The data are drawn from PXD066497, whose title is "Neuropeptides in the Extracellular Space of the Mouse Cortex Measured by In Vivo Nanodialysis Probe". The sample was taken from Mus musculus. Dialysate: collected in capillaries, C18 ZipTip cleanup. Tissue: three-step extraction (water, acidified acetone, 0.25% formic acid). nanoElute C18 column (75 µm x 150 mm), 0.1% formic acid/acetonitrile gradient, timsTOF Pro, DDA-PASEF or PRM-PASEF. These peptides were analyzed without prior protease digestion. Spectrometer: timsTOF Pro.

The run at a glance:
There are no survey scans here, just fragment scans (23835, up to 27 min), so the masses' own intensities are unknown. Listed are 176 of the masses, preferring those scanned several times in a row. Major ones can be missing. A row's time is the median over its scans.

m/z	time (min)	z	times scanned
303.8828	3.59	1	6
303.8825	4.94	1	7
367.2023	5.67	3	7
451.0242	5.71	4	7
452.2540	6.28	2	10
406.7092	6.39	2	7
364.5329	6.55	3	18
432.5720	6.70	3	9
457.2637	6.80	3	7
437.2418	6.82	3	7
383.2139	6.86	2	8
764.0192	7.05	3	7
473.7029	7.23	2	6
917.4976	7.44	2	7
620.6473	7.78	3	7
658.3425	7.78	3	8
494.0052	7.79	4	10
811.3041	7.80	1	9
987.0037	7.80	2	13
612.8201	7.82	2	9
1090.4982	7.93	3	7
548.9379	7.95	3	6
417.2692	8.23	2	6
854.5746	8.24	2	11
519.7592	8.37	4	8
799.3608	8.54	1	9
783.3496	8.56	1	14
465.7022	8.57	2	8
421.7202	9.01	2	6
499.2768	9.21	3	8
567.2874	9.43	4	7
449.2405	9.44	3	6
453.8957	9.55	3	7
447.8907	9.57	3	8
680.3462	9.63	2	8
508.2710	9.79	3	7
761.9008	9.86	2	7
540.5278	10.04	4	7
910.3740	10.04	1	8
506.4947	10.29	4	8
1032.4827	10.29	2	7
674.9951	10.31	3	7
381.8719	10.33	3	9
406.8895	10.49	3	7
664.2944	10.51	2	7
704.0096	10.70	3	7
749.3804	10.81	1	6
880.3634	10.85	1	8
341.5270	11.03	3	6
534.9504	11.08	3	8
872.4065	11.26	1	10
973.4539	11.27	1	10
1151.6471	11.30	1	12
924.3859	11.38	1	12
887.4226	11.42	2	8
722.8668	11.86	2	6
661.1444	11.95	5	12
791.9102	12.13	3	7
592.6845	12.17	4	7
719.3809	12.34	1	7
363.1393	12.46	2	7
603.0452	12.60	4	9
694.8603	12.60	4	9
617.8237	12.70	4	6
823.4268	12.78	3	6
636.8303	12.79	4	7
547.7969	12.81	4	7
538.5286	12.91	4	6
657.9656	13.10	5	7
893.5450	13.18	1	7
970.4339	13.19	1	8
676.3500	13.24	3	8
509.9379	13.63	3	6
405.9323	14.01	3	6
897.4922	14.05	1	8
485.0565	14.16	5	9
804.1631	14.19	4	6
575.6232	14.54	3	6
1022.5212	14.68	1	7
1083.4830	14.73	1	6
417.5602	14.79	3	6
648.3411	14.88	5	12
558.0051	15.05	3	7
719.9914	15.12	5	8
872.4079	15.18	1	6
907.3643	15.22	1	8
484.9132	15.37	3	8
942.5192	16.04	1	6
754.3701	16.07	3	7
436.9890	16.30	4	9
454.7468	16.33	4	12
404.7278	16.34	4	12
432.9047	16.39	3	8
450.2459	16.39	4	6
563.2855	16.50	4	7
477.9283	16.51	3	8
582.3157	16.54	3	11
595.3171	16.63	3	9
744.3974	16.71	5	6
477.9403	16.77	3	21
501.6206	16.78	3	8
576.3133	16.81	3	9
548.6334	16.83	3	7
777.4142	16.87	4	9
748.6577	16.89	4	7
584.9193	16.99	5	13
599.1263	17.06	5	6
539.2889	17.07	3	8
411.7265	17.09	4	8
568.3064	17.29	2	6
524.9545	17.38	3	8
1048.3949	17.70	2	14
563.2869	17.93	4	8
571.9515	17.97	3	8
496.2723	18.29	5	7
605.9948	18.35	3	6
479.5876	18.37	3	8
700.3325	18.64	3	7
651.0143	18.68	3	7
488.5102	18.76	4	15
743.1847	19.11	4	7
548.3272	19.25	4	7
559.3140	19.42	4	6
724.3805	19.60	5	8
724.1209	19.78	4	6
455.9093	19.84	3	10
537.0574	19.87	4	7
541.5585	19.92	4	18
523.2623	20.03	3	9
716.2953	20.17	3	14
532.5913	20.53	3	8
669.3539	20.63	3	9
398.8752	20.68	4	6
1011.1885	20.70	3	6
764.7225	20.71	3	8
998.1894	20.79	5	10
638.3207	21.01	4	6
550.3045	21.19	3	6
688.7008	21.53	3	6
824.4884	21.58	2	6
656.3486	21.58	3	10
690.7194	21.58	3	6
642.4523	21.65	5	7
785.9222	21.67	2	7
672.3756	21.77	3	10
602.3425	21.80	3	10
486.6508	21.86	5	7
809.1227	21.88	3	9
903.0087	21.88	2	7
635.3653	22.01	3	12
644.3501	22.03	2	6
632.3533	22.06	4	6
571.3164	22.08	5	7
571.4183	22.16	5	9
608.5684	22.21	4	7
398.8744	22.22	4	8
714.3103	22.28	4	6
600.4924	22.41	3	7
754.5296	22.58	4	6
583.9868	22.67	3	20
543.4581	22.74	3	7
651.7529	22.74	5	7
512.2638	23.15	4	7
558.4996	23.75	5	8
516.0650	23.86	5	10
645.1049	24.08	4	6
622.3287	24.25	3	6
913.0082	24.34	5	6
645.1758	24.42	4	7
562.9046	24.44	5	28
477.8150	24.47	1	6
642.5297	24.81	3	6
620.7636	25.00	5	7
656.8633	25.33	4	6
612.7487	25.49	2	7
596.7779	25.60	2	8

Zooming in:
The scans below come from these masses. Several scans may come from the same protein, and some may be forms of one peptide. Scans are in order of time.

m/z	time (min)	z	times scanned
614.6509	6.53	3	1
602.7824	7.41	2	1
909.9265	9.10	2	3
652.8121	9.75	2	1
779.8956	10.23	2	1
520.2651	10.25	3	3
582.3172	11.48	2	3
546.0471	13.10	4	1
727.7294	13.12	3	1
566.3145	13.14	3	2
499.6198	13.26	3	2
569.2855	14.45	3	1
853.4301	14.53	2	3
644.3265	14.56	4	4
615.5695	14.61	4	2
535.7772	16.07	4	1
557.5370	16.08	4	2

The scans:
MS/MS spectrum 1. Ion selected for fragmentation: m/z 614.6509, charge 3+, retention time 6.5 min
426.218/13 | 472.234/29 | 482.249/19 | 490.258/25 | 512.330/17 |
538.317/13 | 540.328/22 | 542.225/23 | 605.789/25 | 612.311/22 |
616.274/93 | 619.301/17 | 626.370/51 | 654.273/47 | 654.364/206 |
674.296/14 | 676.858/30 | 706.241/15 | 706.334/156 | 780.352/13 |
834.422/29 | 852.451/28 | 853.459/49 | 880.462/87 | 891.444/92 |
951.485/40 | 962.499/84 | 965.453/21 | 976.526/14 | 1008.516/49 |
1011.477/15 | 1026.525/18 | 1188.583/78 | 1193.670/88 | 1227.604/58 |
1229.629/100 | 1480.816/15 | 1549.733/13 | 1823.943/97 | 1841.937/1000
What it could be:
1. ARAQIGGPEAGKSEQSGAK, probable
Protein: Heat shock protein beta-1 (Hspb1, P14602)
What each peak is: 490.258 -> y5, 512.330 -> a5, 540.328 -> b5, 619.301 -> y6, 626.370 -> a7, 654.364 -> b7, 676.858 -> b14 2+, 706.334 -> y7, 834.422 -> y8, 880.462 -> b9, 891.444 -> y9, 951.485 -> b10, 962.499 -> y10, 1008.516 -> b11, 1188.583 -> y12, 1227.604 -> y13-H2O, 1549.733 -> b16-H2O, 1841.937 -> parent

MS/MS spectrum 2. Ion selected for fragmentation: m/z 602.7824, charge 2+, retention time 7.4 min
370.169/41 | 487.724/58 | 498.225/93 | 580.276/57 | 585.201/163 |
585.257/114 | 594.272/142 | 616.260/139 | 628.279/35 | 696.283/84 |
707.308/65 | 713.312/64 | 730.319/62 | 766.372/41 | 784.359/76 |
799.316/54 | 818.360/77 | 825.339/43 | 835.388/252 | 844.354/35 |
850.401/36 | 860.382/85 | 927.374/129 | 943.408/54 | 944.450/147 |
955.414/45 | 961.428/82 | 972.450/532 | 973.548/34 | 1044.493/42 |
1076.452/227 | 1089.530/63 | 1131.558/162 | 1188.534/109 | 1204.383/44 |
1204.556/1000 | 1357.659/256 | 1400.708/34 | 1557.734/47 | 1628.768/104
What it could be:
1. KDTFQSGAHVD, secure
Protein: Sepiapterin reductase (Spr, Q64105)
What each peak is: 370.169 -> y3, 498.225 -> y5, 585.257 -> y6, 696.283 -> y7-NH3, 713.312 -> y7, 818.360 -> b8-NH3, 835.388 -> b8, 860.382 -> y8, 943.408 -> y9-H2O, 944.450 -> a9, 955.414 -> b9-NH3, 961.428 -> y9, 972.450 -> b9, 1076.452 -> y10

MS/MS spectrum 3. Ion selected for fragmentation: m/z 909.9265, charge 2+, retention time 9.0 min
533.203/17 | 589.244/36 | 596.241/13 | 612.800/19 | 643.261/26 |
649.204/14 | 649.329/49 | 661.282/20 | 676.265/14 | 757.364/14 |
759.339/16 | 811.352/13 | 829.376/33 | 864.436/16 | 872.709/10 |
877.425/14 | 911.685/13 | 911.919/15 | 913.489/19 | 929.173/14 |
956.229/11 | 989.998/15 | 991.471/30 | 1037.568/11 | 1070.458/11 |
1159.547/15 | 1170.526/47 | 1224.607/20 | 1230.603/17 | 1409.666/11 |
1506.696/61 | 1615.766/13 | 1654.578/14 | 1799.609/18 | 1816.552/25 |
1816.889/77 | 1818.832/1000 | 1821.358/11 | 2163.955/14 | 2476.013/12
What it could be:
1. PGASPPAAPGPKDSPGETDA, probable
Protein: Glutaminase kidney isoform, mitochondrial (Gls, D3Z7P3)
What each peak is: 589.244 -> y6, 649.329 -> b8, 676.265 -> y7, 757.364 -> b17 2+, 1170.526 -> y12, 1230.603 -> b14, 1409.666 -> y15, 1506.696 -> y16, 1818.832 -> parent

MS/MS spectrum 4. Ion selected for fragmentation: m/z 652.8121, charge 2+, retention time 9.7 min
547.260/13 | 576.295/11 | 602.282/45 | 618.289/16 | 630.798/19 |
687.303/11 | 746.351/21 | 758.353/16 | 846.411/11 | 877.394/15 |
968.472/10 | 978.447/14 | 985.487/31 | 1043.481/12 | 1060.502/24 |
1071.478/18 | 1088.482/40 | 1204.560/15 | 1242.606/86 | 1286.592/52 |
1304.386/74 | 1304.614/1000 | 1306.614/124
What it could be:
1. [Acetyl]-AGRTMQAARCPT, probable
Protein: Vesicle-fusing ATPase (Nsf, P46460)
What each peak is: 547.260 -> y5, 618.289 -> y6, 746.351 -> y7, 758.353 -> b7, 877.394 -> y8, 968.472 -> b9-NH3, 978.447 -> y9, 985.487 -> b9, 1071.478 -> b10-NH3, 1304.614 -> parent

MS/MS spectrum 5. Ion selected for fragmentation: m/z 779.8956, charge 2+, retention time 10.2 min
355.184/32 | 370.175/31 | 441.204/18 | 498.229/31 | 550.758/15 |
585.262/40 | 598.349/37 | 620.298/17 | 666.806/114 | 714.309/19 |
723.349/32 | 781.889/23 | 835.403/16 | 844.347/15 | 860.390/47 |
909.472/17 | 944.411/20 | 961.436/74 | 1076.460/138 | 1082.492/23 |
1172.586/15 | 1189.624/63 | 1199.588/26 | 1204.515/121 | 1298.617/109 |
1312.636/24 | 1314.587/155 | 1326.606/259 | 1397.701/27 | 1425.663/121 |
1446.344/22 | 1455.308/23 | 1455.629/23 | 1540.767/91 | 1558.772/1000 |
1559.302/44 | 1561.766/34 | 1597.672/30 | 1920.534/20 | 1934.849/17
Against scan 2, the neutral mass is about 354.23 Da heavier. Recurring here: that scan's y3, y5, y6, y8, y9 and y10. Moved by the same mass: scan 2's b8 to 1189.624 (b11 here).
What it could be:
1. LLQKDTFQSGAHVD, secure
Protein: Sepiapterin reductase (Spr, Q64105)
What each peak is: 370.175 -> y3, 441.204 -> y4, 498.229 -> y5, 585.262 -> y6, 598.349 -> b5, 666.806 -> y12 2+, 723.349 -> y13 2+, 860.390 -> y8, 944.411 -> y9-NH3, 961.436 -> y9, 1076.460 -> y10, 1172.586 -> b11-NH3, 1189.624 -> b11, 1314.587 -> y12-H2O, 1558.772 -> parent

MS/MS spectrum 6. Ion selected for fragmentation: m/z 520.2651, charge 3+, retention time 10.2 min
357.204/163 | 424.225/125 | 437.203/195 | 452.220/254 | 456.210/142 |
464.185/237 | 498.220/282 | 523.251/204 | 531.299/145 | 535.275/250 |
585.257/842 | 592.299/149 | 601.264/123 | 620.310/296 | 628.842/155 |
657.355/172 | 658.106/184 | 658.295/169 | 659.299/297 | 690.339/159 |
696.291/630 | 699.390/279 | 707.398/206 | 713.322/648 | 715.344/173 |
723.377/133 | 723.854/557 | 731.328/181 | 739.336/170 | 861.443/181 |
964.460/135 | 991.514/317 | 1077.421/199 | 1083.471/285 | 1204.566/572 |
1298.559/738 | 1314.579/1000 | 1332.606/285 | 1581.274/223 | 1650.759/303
Against scan 2, the neutral mass is about 354.22 Da heavier. Shared peaks include that scan's y5, y6 and y7.
What it could be:
1. LLQKDTFQSGAHVD, probable
Protein: Sepiapterin reductase (Spr, Q64105)
What each peak is: 498.220 -> y5, 585.257 -> y6, 658.295 -> y12-NH3 2+, 696.291 -> y7-NH3, 699.390 -> b6, 713.322 -> y7, 1204.566 -> y11, 1314.579 -> y12-H2O, 1332.606 -> y12

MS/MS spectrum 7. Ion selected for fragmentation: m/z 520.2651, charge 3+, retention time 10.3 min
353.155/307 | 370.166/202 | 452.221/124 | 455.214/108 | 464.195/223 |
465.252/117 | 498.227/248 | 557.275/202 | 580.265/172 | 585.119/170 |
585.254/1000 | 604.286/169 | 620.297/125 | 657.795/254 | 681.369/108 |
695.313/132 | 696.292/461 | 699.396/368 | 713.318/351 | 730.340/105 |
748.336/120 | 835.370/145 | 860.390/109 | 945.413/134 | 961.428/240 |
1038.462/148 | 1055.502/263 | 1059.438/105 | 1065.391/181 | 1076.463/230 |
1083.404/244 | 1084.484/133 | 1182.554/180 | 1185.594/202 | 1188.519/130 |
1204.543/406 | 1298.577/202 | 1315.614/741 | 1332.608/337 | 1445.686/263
The same precursor as scan 6 and at about the same time. The peaks in common include that scan's b6, y5, y6, y7, y11 and y12.
What it could be:
1. LLQKDTFQSGAHVD, secure
Protein: Sepiapterin reductase (Spr, Q64105)
What each peak is: 353.155 -> int SGAH, 370.166 -> y3, 498.227 -> y5, 585.254 -> y6, 657.795 -> y12-H2O 2+, 695.313 -> y7-H2O, 696.292 -> y7-NH3, 699.396 -> b6, 713.318 -> y7, 860.390 -> y8, 961.428 -> y9, 1059.438 -> y10-NH3, 1076.463 -> y10, 1204.543 -> y11, 1332.608 -> y12, 1445.686 -> y13

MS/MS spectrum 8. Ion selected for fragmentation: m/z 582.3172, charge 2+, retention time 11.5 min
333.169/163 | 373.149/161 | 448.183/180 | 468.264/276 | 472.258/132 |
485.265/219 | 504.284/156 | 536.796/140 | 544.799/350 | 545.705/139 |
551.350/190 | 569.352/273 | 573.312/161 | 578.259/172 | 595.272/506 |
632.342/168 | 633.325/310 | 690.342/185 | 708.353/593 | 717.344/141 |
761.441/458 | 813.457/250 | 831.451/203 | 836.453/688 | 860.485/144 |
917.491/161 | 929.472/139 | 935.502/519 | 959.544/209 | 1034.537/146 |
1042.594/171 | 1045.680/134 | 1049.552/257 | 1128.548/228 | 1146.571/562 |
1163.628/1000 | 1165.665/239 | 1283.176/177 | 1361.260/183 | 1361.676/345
What it could be:
1. EVVKIFDKEG, secure
Protein: UMP-CMP kinase (Cmpk1, Q9DBP5)
What each peak is: 333.169 -> y3, 468.264 -> y8 2+, 544.799 -> b9 2+, 551.350 -> b5-H2O, 569.352 -> b5, 573.312 -> parent-H2O 2+, 595.272 -> y5, 690.342 -> y6-H2O, 708.353 -> y6, 813.457 -> b7-H2O, 831.451 -> b7, 836.453 -> y7, 917.491 -> y8-H2O, 935.502 -> y8, 959.544 -> b8, 1163.628 -> parent

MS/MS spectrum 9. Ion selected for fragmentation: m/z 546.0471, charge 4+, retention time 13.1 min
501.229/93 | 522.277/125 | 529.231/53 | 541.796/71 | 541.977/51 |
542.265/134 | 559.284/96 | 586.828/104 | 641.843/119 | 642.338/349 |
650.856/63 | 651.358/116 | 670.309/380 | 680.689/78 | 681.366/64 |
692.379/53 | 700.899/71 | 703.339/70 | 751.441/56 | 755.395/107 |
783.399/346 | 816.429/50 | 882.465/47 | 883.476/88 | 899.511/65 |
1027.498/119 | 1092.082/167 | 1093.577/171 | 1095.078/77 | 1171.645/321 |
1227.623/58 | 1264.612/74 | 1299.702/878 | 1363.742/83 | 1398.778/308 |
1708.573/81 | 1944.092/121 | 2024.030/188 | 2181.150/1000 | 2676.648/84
What it could be:
1. [Acetyl]-VDREQLVQKARLAEQAER, probable
Protein: 14-3-3 protein gamma (Ywhag, P61982)
What each peak is: 522.277 -> y9 2+, 529.231 -> int DREQ, 541.796 -> parent-NH3 4+, 542.265 -> b4, 641.843 -> y11-NH3 2+, 670.309 -> b5, 703.339 -> y6, 783.399 -> b6, 816.429 -> y7, 882.465 -> b7, 1171.645 -> y10, 1299.702 -> y11, 1398.778 -> y12

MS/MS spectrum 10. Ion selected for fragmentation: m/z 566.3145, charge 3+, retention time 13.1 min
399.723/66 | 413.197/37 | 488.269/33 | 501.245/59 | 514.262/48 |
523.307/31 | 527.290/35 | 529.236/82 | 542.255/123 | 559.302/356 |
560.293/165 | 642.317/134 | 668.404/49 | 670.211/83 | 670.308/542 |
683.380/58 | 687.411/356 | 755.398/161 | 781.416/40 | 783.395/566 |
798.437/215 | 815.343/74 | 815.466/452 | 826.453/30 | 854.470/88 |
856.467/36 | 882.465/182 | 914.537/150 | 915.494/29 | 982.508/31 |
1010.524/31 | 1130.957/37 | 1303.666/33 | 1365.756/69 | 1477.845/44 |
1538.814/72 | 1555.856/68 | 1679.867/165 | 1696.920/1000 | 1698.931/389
Relative to scan 9, the neutral mass is about 484.24 Da lighter. The peaks in common include scan 9's b4, b5, b6 and b7. Moved by the same mass: scan 9's y10 to 687.411 (y6 here), y11 to 815.466 (y7 here), y12 to 914.537 (y8 here).
What it could be:
1. [Acetyl]-VDREQLVQKARLAE, secure
Protein: 14-3-3 protein gamma (Ywhag, P61982)
What each peak is: 399.723 -> y7-NH3 2+, 514.262 -> a4, 527.290 -> int REQL, 529.236 -> int DREQ, 542.255 -> b4, 642.317 -> a5, 670.308 -> b5, 683.380 -> b11 2+, 687.411 -> y6, 755.398 -> a6, 783.395 -> b6, 798.437 -> y7-NH3, 815.466 -> y7, 854.470 -> a7, 882.465 -> b7, 914.537 -> y8, 1010.524 -> b8, 1365.756 -> b11, 1538.814 -> y13-NH3, 1555.856 -> y13, 1696.920 -> parent

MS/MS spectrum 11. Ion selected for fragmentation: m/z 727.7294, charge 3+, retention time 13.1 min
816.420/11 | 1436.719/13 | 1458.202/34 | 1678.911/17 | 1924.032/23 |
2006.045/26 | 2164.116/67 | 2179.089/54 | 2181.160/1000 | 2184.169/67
What it could be:
1. [Acetyl]-VDREQLVQKARLAEQAER, uncertain
Protein: 14-3-3 protein gamma (Ywhag, P61982), if the peptide is right
What each peak is: 816.420 -> y7, 1678.911 -> b14, 2181.160 -> parent

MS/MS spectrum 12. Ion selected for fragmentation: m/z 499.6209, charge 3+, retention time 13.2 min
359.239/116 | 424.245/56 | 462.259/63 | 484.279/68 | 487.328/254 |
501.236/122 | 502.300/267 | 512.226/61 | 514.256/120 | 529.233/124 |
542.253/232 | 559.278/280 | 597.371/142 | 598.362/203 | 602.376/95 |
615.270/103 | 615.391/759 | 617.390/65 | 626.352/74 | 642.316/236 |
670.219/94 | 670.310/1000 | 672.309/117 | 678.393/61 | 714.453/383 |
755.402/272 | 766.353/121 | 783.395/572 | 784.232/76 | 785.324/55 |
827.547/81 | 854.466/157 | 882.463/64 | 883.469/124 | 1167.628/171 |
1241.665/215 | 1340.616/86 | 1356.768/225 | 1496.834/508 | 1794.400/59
Relative to scan 10, the neutral mass is about 200.08 Da lighter. Shared peaks include that scan's b4, b5, b6 and b7. Shifted by that mass: scan 10's y6 to 487.328 (y4 here), y7 to 615.391 (y5 here), y8 to 714.453 (y6 here).
What it could be:
1. [Acetyl]-VDREQLVQKARL, secure
Protein: 14-3-3 protein gamma (Ywhag, P61982)
What each peak is: 359.239 -> y3, 487.328 -> y4, 514.256 -> a4, 529.233 -> int DREQ, 542.253 -> b4, 598.362 -> y5-NH3, 615.391 -> y5, 642.316 -> a5, 670.310 -> b5, 678.393 -> y11 2+, 714.453 -> y6, 755.402 -> a6, 783.395 -> b6, 827.547 -> y7, 854.466 -> a7, 882.463 -> b7

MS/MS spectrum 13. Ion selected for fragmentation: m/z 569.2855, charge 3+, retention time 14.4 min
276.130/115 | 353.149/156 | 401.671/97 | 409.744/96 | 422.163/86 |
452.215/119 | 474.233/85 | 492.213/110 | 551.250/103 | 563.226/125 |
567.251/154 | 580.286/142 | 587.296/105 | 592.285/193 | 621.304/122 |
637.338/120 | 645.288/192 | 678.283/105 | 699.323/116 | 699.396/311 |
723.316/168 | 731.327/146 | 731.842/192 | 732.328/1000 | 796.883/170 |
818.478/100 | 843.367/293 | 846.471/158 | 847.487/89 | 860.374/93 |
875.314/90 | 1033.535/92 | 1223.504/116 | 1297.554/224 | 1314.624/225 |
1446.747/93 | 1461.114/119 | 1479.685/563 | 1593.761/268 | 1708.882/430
Relative to scan 5, this peptide measures about 147.06 Da heavier. Shifted by that mass, divided by the ion's charge: that scan's y5 to 645.288 (y6 here), y6 to 732.328 (y7 here), y10 to 1223.504 (y11 here), y13 2+ to 796.883 (y14 2+ here).
What it could be:
1. LLQKDTFQSGAHVDF, probable
Protein: Sepiapterin reductase (Spr, Q64105)
What each peak is: 276.130 -> int FQ, 645.288 -> y6, 699.396 -> b6, 731.327 -> y13-H2O 2+, 731.842 -> y13-NH3 2+, 732.328 -> y7, 796.883 -> y14 2+, 843.367 -> y8-NH3, 846.471 -> b7, 860.374 -> y8, 1223.504 -> y11, 1479.685 -> y13

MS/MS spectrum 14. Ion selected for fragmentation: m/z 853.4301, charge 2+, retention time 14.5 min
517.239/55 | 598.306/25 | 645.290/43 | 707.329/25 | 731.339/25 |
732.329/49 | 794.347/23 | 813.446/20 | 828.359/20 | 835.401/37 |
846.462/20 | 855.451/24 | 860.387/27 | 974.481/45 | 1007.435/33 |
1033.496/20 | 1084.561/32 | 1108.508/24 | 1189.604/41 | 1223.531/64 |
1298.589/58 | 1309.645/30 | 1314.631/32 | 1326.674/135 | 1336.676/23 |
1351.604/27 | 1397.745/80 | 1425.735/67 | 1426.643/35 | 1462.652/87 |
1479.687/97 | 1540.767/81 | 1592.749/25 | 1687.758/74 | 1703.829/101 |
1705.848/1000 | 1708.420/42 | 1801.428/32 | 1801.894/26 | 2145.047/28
Same neutral mass as scan 13, in a different charge state and at about the same time. Recurring here: scan 13's b7, y6, y7, y8, y11 and y13.
What it could be:
1. LLQKDTFQSGAHVDF, secure
Protein: Sepiapterin reductase (Spr, Q64105)
What each peak is: 517.239 -> y4, 645.290 -> y6, 731.339 -> y13-H2O 2+, 732.329 -> y7, 846.462 -> b7, 860.387 -> y8, 1007.435 -> y9, 1108.508 -> y10, 1189.604 -> b11, 1223.531 -> y11, 1309.645 -> b12-NH3, 1326.674 -> b12, 1351.604 -> y12, 1397.745 -> a13, 1425.735 -> b13, 1462.652 -> y13-NH3, 1479.687 -> y13, 1540.767 -> b14, 1592.749 -> y14, 1705.848 -> parent

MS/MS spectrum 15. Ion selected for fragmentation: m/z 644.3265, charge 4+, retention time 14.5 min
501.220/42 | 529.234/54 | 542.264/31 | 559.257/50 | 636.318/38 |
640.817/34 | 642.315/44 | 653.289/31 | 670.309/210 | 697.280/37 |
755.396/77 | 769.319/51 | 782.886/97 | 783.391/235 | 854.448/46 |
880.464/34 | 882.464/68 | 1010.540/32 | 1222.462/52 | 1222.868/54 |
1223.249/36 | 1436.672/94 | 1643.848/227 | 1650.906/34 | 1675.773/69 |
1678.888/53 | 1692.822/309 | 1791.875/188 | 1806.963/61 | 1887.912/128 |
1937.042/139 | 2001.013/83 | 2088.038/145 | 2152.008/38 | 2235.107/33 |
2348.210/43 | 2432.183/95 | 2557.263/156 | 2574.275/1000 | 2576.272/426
Relative to scan 9, this peptide measures about 393.12 Da heavier. The peaks in common include that scan's b4, b5, b6 and b7. Moved by the same mass: that scan's y11 to 1692.822 (y14 here), y12 to 1791.875 (y15 here).
What it could be:
1. [Acetyl]-VDREQLVQKARLAEQAERYDD, probable
Protein: 14-3-3 protein gamma (Ywhag, P61982)
What each peak is: 529.234 -> int DREQ, 542.264 -> b4, 642.315 -> a5, 653.289 -> b5-NH3, 670.309 -> b5, 697.280 -> y5, 755.396 -> a6, 782.886 -> y13 2+, 783.391 -> b6, 882.464 -> b7, 1010.540 -> b8, 1436.672 -> y12, 1675.773 -> y14-NH3, 1692.822 -> y14, 1791.875 -> y15, 1806.963 -> b15, 2574.275 -> parent

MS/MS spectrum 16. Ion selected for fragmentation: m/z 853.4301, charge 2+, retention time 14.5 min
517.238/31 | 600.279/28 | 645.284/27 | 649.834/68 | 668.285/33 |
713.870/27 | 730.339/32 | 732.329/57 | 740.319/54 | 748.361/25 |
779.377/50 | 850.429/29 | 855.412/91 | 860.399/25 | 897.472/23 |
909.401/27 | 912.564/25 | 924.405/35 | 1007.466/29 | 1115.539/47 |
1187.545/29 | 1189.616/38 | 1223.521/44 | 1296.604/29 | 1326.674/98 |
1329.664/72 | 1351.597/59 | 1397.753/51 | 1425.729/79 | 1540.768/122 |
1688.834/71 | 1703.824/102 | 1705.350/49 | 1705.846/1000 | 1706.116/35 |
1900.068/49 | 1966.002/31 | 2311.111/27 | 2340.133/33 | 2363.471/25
Same precursor as scan 14 and at about the same time. Recurring here: scan 14's b11, b12, b13, b14, y4, y7 and y11.
What it could be:
1. LLQKDTFQSGAHVDF, secure
Protein: Sepiapterin reductase (Spr, Q64105)
What each peak is: 517.238 -> y4, 732.329 -> y7, 1189.616 -> b11, 1223.521 -> y11, 1326.674 -> b12, 1397.753 -> a13, 1425.729 -> b13, 1540.768 -> b14, 1705.846 -> parent

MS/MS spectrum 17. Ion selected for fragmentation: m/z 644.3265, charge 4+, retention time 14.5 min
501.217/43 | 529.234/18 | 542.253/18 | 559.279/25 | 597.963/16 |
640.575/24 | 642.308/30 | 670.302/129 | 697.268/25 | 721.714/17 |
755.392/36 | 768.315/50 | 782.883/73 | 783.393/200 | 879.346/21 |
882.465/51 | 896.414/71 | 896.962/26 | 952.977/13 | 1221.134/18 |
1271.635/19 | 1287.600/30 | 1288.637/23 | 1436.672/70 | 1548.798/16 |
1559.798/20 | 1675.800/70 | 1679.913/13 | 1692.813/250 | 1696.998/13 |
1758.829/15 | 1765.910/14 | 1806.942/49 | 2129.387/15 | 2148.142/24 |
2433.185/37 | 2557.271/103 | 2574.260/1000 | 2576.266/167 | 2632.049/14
Same precursor as scan 15 and at about the same time. Shared peaks include that scan's b5, b6, b7, b15, y5, y12, y13 2+ and y14.
What it could be:
1. [Acetyl]-VDREQLVQKARLAEQAERYDD, secure
Protein: 14-3-3 protein gamma (Ywhag, P61982)
What each peak is: 529.234 -> int DREQ, 542.253 -> b4, 597.963 -> y15 3+, 670.302 -> b5, 697.268 -> y5, 721.714 -> b18 3+, 768.315 -> y6, 782.883 -> y13 2+, 783.393 -> b6, 879.346 -> y7-NH3, 882.465 -> b7, 952.977 -> y16 2+, 1221.134 -> b20 2+, 1436.672 -> y12, 1675.800 -> y14-NH3, 1692.813 -> y14, 1806.942 -> b15, 2433.185 -> y20, 2574.260 -> parent

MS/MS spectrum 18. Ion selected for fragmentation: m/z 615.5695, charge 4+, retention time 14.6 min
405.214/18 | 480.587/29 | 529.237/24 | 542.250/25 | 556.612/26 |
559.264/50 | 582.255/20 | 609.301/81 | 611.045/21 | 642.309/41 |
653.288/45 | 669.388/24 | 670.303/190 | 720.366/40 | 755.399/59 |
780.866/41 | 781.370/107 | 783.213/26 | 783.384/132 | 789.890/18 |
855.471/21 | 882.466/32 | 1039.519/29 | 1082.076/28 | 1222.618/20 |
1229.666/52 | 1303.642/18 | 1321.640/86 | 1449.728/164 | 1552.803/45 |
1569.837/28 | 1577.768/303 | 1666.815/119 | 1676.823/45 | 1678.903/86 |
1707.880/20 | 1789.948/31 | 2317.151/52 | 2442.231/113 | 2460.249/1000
Against scan 15, the neutral mass is about 115.03 Da lighter. Shared peaks include that scan's b5, b6 and b7. Moved by the same mass: scan 15's y5 to 582.255 (y4 here), y12 to 1321.640 (y11 here), y14 to 1577.768 (y13 here).
What it could be:
1. [Acetyl]-VDREQLVQKARLAEQAERYD, secure
Protein: 14-3-3 protein gamma (Ywhag, P61982)
What each peak is: 542.250 -> b4, 582.255 -> y4, 653.288 -> y5, 670.303 -> b5, 755.399 -> a6, 783.384 -> b6, 882.466 -> b7, 1082.076 -> b18 2+, 1303.642 -> y11-H2O, 1321.640 -> y11, 1449.728 -> y12, 1577.768 -> y13, 1678.903 -> b14, 1789.948 -> y15

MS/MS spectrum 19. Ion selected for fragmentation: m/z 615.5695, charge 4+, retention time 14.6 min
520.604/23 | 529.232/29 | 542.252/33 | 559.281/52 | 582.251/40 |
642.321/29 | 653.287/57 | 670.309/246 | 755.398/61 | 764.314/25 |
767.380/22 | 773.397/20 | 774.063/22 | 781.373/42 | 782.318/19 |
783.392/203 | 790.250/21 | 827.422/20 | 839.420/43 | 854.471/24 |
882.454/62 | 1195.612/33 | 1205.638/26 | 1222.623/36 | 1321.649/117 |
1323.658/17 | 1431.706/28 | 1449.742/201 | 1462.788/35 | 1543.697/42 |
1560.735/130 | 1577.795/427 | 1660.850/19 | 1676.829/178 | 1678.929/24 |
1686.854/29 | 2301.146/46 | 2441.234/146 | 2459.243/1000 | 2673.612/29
Same precursor as scan 18 and at about the same time. Shared peaks include that scan's b6, b7, b14, y4, y5, y11, y12 and y13.
What it could be:
1. [Acetyl]-VDREQLVQKARLAEQAERYD, secure
Protein: 14-3-3 protein gamma (Ywhag, P61982)
What each peak is: 529.232 -> int DREQ, 542.252 -> b4, 582.251 -> y4, 642.321 -> a5, 653.287 -> y5, 670.309 -> b5, 755.398 -> a6, 764.314 -> y6-NH3, 773.397 -> y19 3+, 783.392 -> b6, 854.471 -> a7, 882.454 -> b7, 1321.649 -> y11, 1431.706 -> y12-H2O, 1449.742 -> y12, 1577.795 -> y13, 1678.929 -> b14, 2301.146 -> y19-NH3, 2459.243 -> parent

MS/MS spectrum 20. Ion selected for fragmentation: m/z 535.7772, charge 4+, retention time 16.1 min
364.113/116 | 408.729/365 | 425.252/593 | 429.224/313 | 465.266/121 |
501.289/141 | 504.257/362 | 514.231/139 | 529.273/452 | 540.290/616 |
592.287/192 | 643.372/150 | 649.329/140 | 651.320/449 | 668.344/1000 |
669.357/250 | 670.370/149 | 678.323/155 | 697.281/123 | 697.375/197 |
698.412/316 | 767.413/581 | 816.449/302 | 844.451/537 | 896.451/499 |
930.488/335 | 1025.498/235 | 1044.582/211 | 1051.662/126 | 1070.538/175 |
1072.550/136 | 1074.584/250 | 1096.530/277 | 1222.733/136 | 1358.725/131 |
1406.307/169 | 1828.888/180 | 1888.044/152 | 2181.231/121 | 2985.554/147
What it could be:
1. [Acetyl]-MKRAPAFLSAEEVQDHLR, probable
Protein: Ketimine reductase mu-crystallin (Crym, O54983)
What each peak is: 504.257 -> y8-H2O 2+, 540.290 -> y4, 592.287 -> y10 2+, 651.320 -> y5-NH3, 668.344 -> y5, 697.375 -> b6, 767.413 -> y6, 816.449 -> a7, 844.451 -> b7, 896.451 -> y7, 1025.498 -> y8, 1044.582 -> b9, 1096.530 -> y9

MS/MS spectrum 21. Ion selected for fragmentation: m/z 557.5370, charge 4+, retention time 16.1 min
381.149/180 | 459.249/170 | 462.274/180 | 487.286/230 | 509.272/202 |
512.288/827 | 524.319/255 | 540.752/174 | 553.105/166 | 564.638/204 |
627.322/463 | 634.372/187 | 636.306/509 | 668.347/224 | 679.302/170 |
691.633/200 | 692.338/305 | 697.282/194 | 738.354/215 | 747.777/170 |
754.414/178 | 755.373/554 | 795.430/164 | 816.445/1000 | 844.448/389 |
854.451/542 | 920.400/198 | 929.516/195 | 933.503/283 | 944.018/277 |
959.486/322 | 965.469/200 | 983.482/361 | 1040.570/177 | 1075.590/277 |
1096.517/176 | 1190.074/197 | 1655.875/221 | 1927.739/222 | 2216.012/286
Against scan 20, the neutral mass is about 87.04 Da heavier. The peaks in common include that scan's b7. Moved by the same mass: scan 20's y4 to 627.322 (y5 here), y5 to 755.373 (y6 here), y6 to 854.451 (y7 here), y7 to 983.482 (y8 here).
What it could be:
1. [Acetyl]-MKRAPAFLSAEEVQDHLRS, probable
Protein: Ketimine reductase mu-crystallin (Crym, O54983)
What each peak is: 381.149 -> int QDH, 512.288 -> y4, 627.322 -> y5, 692.338 -> y12 2+, 738.354 -> y6-NH3, 755.373 -> y6, 816.445 -> a7, 844.448 -> b7, 854.451 -> y7, 965.469 -> y8-H2O, 983.482 -> y8

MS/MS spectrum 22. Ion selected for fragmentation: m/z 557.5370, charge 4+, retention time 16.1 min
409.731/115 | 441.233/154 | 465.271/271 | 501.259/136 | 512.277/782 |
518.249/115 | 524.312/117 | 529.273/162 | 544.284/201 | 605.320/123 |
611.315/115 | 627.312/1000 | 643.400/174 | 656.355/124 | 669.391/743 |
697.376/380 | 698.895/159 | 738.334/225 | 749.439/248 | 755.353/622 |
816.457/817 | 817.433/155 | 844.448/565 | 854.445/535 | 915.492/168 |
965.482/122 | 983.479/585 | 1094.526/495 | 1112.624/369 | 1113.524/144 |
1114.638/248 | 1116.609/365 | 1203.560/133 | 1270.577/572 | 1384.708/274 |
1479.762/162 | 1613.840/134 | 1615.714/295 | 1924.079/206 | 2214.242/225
The same precursor as scan 21 and at about the same time. The peaks in common include that scan's b7, y5, y7 and y8.
What it could be:
1. [Acetyl]-MKRAPAFLSAEEVQDHLRS, probable
Protein: Ketimine reductase mu-crystallin (Crym, O54983)
What each peak is: 441.233 -> b3-NH3, 627.312 -> y5, 697.376 -> b6, 738.334 -> y6-NH3, 844.448 -> b7, 854.445 -> y7, 965.482 -> y8-H2O, 983.479 -> y8, 1094.526 -> y9-H2O, 1270.577 -> y11

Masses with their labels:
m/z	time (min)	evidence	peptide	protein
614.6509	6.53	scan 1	ARAQIGGPEAGKSEQSGAK	Hspb1
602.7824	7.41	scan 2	KDTFQSGAHVD	Spr
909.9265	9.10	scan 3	PGASPPAAPGPKDSPGETDA	Gls
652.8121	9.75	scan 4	[Acetyl]-AGRTMQAARCPT	Nsf
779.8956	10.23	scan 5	LLQKDTFQSGAHVD	Spr
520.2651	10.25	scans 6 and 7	LLQKDTFQSGAHVD	Spr
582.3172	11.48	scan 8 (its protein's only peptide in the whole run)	EVVKIFDKEG	Cmpk1 (rests on one peptide)
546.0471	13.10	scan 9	[Acetyl]-VDREQLVQKARLAEQAER	Ywhag
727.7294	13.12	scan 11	[Acetyl]-VDREQLVQKARLAEQAER (uncertain)	Ywhag, if the peptide is right
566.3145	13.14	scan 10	[Acetyl]-VDREQLVQKARLAE	Ywhag
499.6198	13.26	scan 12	[Acetyl]-VDREQLVQKARL	Ywhag
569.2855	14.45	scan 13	LLQKDTFQSGAHVDF	Spr
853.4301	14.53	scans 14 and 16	LLQKDTFQSGAHVDF	Spr
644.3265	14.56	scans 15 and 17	[Acetyl]-VDREQLVQKARLAEQAERYDD	Ywhag
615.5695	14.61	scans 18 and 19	[Acetyl]-VDREQLVQKARLAEQAERYD	Ywhag
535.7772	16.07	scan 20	[Acetyl]-MKRAPAFLSAEEVQDHLR	Crym
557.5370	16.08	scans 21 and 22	[Acetyl]-MKRAPAFLSAEEVQDHLRS	Crym

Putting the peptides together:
- Scans 2, 5, 6, 7, 13, 14 and 16: 3 peptides of Sepiapterin reductase (Spr, Q64105). These scans cover residues 245-259 of its 261 residues.
- Scans 9, 10, 12, 15, 17, 18 and 19: 5 peptides of 14-3-3 protein gamma (Ywhag, P61982). These scans cover residues 2-22 of its 247 residues. Scan 11 may belong here too.
- Scans 20, 21 and 22: 2 peptides of Ketimine reductase mu-crystallin (Crym, O54983). These scans cover residues 1-19 of its 313 residues.